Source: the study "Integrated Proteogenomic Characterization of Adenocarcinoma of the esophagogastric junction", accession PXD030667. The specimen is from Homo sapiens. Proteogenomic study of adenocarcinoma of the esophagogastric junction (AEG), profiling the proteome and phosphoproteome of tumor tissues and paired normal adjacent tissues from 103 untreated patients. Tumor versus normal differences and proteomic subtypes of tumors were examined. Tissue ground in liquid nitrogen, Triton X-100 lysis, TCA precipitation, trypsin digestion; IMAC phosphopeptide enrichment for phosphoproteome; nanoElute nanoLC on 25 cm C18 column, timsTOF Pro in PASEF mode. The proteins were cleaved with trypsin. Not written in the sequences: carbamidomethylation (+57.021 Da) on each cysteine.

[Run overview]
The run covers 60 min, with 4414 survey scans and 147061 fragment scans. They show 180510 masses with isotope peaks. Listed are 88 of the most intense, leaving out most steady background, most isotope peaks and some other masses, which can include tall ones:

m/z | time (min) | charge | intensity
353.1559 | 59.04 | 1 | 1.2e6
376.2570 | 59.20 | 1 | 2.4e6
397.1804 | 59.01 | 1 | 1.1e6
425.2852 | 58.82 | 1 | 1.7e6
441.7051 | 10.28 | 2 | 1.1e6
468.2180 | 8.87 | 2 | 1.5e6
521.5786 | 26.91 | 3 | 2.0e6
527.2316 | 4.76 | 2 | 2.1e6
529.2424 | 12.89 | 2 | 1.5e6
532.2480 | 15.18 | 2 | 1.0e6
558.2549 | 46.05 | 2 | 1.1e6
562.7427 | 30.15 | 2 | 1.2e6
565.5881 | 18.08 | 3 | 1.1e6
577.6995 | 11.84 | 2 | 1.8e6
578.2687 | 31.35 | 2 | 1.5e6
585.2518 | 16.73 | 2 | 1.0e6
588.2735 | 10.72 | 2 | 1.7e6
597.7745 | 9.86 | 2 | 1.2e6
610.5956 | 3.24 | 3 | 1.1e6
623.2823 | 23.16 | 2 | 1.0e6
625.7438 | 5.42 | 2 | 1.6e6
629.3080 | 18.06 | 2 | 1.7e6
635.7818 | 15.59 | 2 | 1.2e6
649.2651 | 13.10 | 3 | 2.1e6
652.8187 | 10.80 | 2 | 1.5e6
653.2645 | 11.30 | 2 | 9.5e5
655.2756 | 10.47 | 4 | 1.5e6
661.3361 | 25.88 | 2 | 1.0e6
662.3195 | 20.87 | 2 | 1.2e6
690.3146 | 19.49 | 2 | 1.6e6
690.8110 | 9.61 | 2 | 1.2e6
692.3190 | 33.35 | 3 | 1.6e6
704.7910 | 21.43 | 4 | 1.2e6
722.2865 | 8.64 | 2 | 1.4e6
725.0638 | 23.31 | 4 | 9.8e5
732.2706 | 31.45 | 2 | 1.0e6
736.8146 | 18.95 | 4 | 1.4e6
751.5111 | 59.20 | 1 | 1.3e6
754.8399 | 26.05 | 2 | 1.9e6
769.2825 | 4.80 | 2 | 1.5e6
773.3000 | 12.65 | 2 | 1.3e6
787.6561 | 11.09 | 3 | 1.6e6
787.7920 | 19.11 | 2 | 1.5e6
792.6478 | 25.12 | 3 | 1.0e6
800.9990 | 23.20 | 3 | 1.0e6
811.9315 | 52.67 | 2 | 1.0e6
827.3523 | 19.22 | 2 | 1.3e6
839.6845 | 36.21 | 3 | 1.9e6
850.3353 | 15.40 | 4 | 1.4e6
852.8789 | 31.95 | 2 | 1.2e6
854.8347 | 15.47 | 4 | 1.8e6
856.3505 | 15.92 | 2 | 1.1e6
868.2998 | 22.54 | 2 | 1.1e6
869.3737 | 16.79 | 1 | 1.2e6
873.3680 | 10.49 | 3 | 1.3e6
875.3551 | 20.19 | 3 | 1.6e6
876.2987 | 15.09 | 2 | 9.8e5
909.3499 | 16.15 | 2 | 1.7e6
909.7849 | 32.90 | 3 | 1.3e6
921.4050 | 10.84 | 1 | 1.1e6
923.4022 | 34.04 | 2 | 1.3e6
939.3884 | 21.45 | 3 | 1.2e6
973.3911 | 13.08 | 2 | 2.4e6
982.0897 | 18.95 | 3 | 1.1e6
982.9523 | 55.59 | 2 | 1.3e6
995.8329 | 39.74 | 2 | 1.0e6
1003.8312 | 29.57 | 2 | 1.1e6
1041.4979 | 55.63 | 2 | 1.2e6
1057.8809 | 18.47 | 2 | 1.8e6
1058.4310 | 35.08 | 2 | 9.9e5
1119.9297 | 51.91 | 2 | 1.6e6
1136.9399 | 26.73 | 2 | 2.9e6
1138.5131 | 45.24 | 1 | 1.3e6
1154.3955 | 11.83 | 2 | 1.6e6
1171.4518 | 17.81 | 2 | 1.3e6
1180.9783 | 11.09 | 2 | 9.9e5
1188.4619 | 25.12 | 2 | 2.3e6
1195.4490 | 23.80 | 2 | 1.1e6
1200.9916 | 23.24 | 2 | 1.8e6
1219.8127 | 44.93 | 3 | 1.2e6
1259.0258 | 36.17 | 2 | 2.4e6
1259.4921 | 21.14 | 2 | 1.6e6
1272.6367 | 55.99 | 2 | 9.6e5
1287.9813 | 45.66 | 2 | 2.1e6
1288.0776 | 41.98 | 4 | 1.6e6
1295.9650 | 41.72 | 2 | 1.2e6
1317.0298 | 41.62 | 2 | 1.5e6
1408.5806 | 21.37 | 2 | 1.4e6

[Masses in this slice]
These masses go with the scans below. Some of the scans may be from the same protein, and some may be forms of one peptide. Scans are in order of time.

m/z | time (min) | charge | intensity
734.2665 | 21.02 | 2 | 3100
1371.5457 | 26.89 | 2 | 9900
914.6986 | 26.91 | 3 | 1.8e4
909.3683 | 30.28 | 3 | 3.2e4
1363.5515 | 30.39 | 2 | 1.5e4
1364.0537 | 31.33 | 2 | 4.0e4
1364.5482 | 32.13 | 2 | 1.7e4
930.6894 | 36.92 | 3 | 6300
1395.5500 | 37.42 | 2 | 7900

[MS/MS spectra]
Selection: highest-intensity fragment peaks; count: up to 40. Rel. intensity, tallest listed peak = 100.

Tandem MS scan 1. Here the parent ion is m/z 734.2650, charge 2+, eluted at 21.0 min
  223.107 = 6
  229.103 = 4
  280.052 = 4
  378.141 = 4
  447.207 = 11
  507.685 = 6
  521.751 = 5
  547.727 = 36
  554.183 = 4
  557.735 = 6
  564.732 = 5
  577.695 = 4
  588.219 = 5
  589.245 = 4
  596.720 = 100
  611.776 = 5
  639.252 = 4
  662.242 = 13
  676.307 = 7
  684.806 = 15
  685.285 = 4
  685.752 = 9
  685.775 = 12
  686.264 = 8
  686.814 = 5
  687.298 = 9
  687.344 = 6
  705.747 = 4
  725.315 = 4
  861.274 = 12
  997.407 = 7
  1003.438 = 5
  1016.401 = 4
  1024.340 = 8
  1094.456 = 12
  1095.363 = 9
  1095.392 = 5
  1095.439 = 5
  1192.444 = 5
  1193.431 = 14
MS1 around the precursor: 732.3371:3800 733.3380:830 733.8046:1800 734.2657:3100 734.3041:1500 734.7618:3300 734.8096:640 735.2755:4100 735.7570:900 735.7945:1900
Candidate sequences:
1. GSMPAYS[Phospho]GNNM[Oxidation]DK	0.99
Identified fragments: 596.720 (y10^2), 547.727 (y10-H3PO4^2), 662.242 (y11^2), 1094.456 (y10-H3PO4), 861.274 (y7), 1024.340 (y8), 997.407 (y9-H3PO4), 1192.444 (y10), 1095.392 (y9), 685.285 (precursor-H3PO4^2), 229.103 (int. MP), 589.245 (b6-H2O), 705.747 (y12^2)

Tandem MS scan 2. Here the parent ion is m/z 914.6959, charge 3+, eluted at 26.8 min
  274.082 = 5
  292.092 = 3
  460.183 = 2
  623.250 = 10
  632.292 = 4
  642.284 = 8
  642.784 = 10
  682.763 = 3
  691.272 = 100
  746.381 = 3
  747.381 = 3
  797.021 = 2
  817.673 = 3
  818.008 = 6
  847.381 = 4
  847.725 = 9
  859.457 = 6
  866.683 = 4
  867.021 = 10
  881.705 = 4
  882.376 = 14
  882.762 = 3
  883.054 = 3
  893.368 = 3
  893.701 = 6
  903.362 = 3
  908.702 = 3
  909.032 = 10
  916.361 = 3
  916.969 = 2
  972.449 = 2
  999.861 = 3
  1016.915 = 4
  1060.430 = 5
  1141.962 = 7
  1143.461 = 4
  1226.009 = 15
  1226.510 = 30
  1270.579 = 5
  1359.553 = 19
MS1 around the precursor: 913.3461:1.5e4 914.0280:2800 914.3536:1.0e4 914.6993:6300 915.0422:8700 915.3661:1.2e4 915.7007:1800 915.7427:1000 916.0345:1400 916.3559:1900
Candidate sequences:
1. GSM[Oxidation]PAYSGNNM[Oxidation]DKSDS[Phospho]ELNSEVAAR	0.50
2. GSM[Oxidation]PAYSGNNM[Oxidation]DKS[Phospho]DSELNSEVAAR	0.40
Identified fragments (top candidate): 1226.510 (y22^2 M+1), 1226.009 (y22^2), 909.032 (precursor-NH3^3), 867.021 (y23^3 M+1), 623.250 (b6), 1141.962 (y20^2), 818.008 (y22^3 M+1), 893.701 (precursor-CH4SO^3 M+1), 859.457 (y8), 1060.430 (y19^2), 274.082 (b3-H2O), 866.683 (y23^3), 1016.915 (y18^2), 746.381 (y7), 292.092 (b3), 817.673 (y22^3), 893.368 (precursor-CH4SO^3), 908.702 (precursor-H2O^3), 460.183 (b5)

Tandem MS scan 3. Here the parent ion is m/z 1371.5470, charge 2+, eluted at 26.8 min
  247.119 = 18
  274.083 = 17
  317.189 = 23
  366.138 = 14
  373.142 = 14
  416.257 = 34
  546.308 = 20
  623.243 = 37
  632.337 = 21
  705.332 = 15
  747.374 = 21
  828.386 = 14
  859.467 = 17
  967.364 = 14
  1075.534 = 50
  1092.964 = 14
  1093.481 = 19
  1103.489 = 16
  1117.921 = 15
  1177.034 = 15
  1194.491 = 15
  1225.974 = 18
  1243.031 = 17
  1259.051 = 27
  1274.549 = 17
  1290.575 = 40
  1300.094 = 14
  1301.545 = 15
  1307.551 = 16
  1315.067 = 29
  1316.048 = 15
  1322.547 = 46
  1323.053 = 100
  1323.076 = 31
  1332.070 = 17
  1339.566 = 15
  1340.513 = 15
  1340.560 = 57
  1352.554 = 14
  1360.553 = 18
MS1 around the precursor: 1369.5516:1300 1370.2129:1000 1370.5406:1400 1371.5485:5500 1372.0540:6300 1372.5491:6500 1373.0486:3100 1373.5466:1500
Candidate sequences:
1. GSM[Oxidation]PAYSGNNM[Oxidation]DKS[Phospho]DSELNSEVAAR	0.65
2. GSM[Oxidation]PAYS[Phospho]GNNM[Oxidation]DKSDSELNSEVAAR	0.20
Identified fragments (top candidate): 1323.053 (precursor-H3PO4^2 M+1), 1340.560 (y12-NH3), 1075.534 (y10), 1322.547 (precursor-H3PO4^2), 623.243 (b6), 416.257 (y4), 317.189 (y3), 632.337 (y6), 274.083 (b3-H2O), 859.467 (y8), 1177.034 (y22-H3PO4^2), 1339.566 (y12-H2O), 373.142 (int. SGNN), 1092.964 (y20-H3PO4^2)

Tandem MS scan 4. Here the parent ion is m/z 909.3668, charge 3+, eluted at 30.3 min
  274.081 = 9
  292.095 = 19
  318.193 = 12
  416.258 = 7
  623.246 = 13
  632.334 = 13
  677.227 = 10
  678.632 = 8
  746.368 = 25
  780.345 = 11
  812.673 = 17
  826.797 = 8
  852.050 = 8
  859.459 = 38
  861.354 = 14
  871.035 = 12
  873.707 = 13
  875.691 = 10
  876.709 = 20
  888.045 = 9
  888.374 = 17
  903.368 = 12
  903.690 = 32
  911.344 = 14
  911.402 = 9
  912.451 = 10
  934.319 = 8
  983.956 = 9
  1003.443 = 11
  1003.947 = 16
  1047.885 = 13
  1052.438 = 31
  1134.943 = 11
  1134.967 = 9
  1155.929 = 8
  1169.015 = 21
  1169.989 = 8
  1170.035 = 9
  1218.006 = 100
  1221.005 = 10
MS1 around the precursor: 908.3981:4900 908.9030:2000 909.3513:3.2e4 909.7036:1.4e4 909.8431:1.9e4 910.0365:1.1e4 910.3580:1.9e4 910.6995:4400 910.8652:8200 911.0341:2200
Candidate sequences:
1. GSM[Oxidation]PAYSGNNMDKS[Phospho]DSELNSEVAAR	0.50
2. GSM[Oxidation]PAYSGNNMDKSDS[Phospho]ELNSEVAAR	0.30
3. GSM[Oxidation]PAYS[Phospho]GNNMDKSDSELNSEVAAR	0.10
Identified fragments (top candidate): 1218.006 (y22^2), 859.459 (y8), 903.690 (precursor-NH3^3), 1052.438 (y19^2), 746.368 (y7), 1169.015 (y22-H3PO4^2), 876.709 (precursor-H3PO4^3), 292.095 (b3), 1003.947 (y19-H3PO4^2 M+1), 861.354 (y23^3), 1047.885 (b19^2), 623.246 (b6), 632.334 (y6), 903.368 (precursor-H2O^3), 1003.443 (y19-H3PO4^2), 274.081 (b3-H2O), 1155.929 (b21^2), 934.319 (b17^2), 416.258 (y4)

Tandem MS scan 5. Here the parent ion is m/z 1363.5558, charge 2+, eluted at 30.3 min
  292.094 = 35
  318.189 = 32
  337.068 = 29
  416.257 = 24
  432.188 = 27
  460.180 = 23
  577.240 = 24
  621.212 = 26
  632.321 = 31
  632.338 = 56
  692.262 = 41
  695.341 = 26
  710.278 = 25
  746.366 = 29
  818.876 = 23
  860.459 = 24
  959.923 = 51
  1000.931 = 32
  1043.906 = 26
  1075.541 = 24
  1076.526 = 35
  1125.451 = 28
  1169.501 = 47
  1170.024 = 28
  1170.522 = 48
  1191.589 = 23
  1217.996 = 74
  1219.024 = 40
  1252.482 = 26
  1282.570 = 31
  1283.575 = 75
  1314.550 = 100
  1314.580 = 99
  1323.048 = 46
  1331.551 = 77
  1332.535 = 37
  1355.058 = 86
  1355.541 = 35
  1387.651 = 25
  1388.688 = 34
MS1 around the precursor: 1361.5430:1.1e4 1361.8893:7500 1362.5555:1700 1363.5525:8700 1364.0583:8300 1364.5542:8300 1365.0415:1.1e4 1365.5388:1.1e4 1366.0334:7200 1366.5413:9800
Candidate sequences:
1. GSM[Oxidation]PAYSGNNMDKS[Phospho]DSELNSEVAAR	0.80
2. GSM[Oxidation]PAYSGNNMDKSDS[Phospho]ELNSEVAAR	0.10
Identified fragments (top candidate): 1314.580 (precursor-H3PO4^2), 1355.058 (precursor-NH3^2), 1331.551 (precursor-CH4SO^2), 1217.996 (y22^2), 632.338 (y6), 959.923 (y18-H3PO4^2), 1169.501 (y21^2), 692.262 (b7-H2O), 292.094 (b3), 746.366 (y7), 1125.451 (y20-NH3^2), 432.188 (a5), 1043.906 (y19-NH3^2), 1387.651 (y13-H3PO4), 710.278 (b7), 1075.541 (y10), 416.257 (y4), 460.180 (b5)

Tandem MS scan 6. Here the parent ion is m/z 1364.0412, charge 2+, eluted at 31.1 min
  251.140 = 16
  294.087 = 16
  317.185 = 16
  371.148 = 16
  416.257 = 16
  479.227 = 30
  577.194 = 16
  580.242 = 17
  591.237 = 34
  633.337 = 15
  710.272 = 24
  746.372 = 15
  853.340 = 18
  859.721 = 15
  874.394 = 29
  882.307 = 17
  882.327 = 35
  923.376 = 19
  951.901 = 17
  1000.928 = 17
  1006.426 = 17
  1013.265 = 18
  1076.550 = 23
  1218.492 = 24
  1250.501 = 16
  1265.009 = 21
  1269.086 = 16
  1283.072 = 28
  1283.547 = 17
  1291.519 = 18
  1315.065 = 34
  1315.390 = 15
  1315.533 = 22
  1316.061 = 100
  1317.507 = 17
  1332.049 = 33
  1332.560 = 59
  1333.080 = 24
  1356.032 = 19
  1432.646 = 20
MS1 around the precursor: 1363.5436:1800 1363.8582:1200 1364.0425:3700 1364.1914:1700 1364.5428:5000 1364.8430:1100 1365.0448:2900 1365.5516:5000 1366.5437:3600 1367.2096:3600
Candidate sequences:
1. GSM[Oxidation]PAYSGN[Deamidated]NMDKSDS[Phospho]ELNSEVAAR	0.55
Identified fragments: 882.327 (b9), 591.237 (int. PAYSGN[Deamidated]), 874.394 (y16-H3PO4^2), 1218.492 (y22^2), 710.272 (b7), 923.376 (y16^2), 416.257 (y4), 746.372 (y7)

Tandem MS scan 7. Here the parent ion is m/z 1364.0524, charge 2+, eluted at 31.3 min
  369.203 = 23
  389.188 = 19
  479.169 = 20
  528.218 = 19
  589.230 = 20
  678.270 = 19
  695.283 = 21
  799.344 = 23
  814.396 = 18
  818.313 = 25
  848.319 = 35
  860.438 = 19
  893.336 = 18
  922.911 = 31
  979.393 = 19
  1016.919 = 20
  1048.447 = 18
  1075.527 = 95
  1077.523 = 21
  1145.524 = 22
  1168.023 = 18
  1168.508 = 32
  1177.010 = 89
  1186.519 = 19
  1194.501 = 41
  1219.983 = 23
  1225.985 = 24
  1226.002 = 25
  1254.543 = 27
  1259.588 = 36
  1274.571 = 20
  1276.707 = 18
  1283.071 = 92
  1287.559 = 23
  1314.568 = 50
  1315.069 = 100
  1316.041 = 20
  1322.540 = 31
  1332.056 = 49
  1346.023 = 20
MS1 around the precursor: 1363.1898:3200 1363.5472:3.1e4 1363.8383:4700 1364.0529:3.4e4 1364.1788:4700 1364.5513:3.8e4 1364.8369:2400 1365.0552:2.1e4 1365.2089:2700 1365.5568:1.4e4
Candidate sequences:
1. GSMPAYS[Phospho]GNNM[Oxidation]DKSDSELNSEVAAR isolated at M+1	0.35
2. GSM[Oxidation]PAYSGNNMDKS[Phospho]DSELNSEVAAR isolated at M+1	0.25
Identified fragments (top candidate): 1315.069 (precursor-H3PO4^2 M+1), 1075.527 (y10), 1177.010 (y22-H3PO4^2), 1314.568 (precursor-H3PO4^2), 1259.588 (y12-H2O), 1226.002 (y22^2)

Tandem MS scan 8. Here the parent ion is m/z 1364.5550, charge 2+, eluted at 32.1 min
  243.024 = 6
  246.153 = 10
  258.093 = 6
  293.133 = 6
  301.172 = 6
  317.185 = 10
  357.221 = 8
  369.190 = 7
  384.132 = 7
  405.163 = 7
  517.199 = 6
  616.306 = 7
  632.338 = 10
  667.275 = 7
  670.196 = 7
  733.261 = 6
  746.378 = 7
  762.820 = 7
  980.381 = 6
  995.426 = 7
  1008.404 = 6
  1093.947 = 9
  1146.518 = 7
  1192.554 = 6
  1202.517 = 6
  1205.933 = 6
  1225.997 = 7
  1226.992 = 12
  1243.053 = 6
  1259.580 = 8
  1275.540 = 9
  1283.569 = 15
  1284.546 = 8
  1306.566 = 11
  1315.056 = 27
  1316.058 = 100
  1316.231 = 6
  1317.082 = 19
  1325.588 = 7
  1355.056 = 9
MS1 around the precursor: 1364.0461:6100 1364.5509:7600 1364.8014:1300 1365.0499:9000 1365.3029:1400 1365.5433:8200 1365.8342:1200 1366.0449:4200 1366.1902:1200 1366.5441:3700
Candidate sequences:
1. GS[Phospho]MPAYSGNNM[Oxidation]DKSDSELNSEVAAR isolated at M+2	0.25
2. GSM[Oxidation]PAYSGNNMDKSDS[Phospho]ELNSEVAAR isolated at M+2	0.20
3. GSM[Oxidation]PAYSGNNMDKS[Phospho]DSELNSEVAAR isolated at M+2	0.10
Identified fragments (top candidate): 632.338 (y6), 246.153 (y2), 1355.056 (precursor-NH3^2), 1259.580 (y12-H2O), 746.378 (y7), 1243.053 (y23-NH3^2), 258.093 (b3-H3PO4)

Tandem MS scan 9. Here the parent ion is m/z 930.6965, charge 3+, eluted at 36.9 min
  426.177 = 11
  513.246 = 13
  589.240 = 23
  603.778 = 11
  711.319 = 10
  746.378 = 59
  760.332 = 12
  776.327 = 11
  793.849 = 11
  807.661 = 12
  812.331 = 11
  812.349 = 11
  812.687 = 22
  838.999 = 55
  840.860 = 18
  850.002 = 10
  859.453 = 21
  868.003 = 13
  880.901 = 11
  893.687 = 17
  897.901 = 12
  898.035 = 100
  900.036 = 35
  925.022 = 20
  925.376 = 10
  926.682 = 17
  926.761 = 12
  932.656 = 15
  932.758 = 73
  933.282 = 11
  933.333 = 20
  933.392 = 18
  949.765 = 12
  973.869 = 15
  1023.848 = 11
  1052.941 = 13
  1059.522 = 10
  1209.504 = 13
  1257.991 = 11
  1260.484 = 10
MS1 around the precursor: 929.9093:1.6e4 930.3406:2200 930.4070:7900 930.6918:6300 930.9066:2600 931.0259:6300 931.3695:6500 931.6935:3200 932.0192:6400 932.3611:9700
Candidate sequences:
1. GSMPAYSGNNMDKS[Phospho]DS[Phospho]ELNSEVAAR	0.15
2. GSMPAYS[Phospho]GNNMDKSDS[Phospho]ELNSEVAAR	0.15
3. GSMPAYS[Phospho]GNNMDKS[Phospho]DSELNSEVAAR	0.10
4. GS[Phospho]MPAYSGNNMDKSDS[Phospho]ELNSEVAAR	0.05
Identified fragments (top candidate): 898.035 (precursor-H3PO4^3), 746.378 (y7), 838.999 (y22^3), 589.240 (b6-H2O), 859.453 (y8), 925.022 (precursor-NH3^3), 973.869 (b18-H3PO4^2), 426.177 (b5-H2O), 1257.991 (y22^2)

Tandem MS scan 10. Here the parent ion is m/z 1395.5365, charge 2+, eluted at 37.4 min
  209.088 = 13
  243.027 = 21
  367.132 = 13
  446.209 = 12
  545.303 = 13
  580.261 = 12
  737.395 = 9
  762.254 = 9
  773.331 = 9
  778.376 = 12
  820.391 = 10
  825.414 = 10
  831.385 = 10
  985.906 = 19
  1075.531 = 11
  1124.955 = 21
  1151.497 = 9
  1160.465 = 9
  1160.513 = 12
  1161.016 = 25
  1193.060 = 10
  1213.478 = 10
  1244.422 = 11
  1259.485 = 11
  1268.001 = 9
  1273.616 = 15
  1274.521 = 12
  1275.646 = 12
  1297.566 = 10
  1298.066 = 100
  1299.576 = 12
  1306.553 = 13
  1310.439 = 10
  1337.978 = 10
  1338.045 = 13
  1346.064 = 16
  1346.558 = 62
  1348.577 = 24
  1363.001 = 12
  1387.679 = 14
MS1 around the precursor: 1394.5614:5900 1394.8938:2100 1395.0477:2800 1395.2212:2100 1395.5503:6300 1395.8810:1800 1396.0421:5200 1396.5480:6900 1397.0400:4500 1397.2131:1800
Candidate sequences:
1. GSMPAYS[Phospho]GNNMDKS[Phospho]DSELNSEVAAR	0.40
2. GSMPAY[Phospho]SGNNMDKS[Phospho]DSELNSEVAAR	0.15
3. GS[Phospho]MPAYSGNNMDKS[Phospho]DSELNSEVAAR	0.10
4. GSMPAYS[Phospho]GNNMDKSDSELNS[Phospho]EVAAR	0.05
Identified fragments (top candidate): 1346.558 (precursor-H3PO4^2), 1124.955 (y20-H3PO4^2), 1387.679 (y13-H3PO4), 545.303 (y5), 1274.521 (y23-H3PO4^2), 1259.485 (b24-H3PO4^2), 1075.531 (y10), 1160.465 (y21-H3PO4^2)

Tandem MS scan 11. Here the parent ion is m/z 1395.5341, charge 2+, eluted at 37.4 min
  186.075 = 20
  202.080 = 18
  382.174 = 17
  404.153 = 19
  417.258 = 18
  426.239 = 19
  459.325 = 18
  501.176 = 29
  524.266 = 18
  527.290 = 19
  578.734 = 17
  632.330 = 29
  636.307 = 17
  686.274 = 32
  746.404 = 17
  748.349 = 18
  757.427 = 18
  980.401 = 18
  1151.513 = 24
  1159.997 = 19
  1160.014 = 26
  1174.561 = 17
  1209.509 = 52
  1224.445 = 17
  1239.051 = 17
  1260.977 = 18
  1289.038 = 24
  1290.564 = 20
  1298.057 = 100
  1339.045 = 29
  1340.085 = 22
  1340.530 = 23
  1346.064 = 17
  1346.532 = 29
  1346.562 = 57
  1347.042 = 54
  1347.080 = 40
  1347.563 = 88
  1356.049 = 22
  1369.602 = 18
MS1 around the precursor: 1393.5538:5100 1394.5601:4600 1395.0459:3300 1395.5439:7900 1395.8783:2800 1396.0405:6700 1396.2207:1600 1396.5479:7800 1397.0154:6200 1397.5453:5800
Candidate sequences:
1. GSMPAYSGNNMDKS[Phospho]DS[Phospho]ELNSEVAAR	0.15
2. GS[Phospho]MPAYSGNNMDKSDS[Phospho]ELNSEVAAR	0.15
3. GS[Phospho]MPAYSGNNMDKS[Phospho]DSELNSEVAAR	0.10
Identified fragments (top candidate): 1346.562 (precursor-H3PO4^2), 632.330 (y6), 527.290 (y5-H2O)

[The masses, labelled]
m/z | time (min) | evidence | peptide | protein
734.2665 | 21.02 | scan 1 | GSMPAYS[Phospho]GNNM[Oxidation]DK | CYBRD1
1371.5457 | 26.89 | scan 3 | GSM[Oxidation]PAYSGNNM[Oxidation]DKS[Phospho]DSELNSEVAAR (site uncertain) | CYBRD1
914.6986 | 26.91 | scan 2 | GSM[Oxidation]PAYSGNNM[Oxidation]DKSDS[Phospho]ELNSEVAAR (site uncertain) | CYBRD1
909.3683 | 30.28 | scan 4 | GSM[Oxidation]PAYSGNNMDKS[Phospho]DSELNSEVAAR (site uncertain) | CYBRD1
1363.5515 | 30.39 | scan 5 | GSM[Oxidation]PAYSGNNMDKS[Phospho]DSELNSEVAAR (site uncertain) | CYBRD1
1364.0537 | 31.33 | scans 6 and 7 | GSM[Oxidation]PAYSGN[Deamidated]NMDKSDS[Phospho]ELNSEVAAR (uncertain) | CYBRD1, if the peptide is right
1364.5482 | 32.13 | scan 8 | GS[Phospho]MPAYSGNNM[Oxidation]DKSDSELNSEVAAR isolated at M+2 (only a guess) | CYBRD1, if the peptide is right
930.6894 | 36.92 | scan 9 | GSMPAYSGNNMDKS[Phospho]DS[Phospho]ELNSEVAAR (only a guess) | CYBRD1, if the peptide is right
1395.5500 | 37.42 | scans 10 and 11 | GSMPAYS[Phospho]GNNMDKS[Phospho]DSELNSEVAAR (only a guess) | CYBRD1, if the peptide is right

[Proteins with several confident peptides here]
- Scans 1, 2, 3, 4 and 5: 2 peptides of Plasma membrane ascorbate-dependent reductase CYBRD1 (CYBRD1, Q53TN4). These scans cover residues 247-271 of its 286 residues. Scans 6, 7, 8, 9, 10 and 11 may belong here too.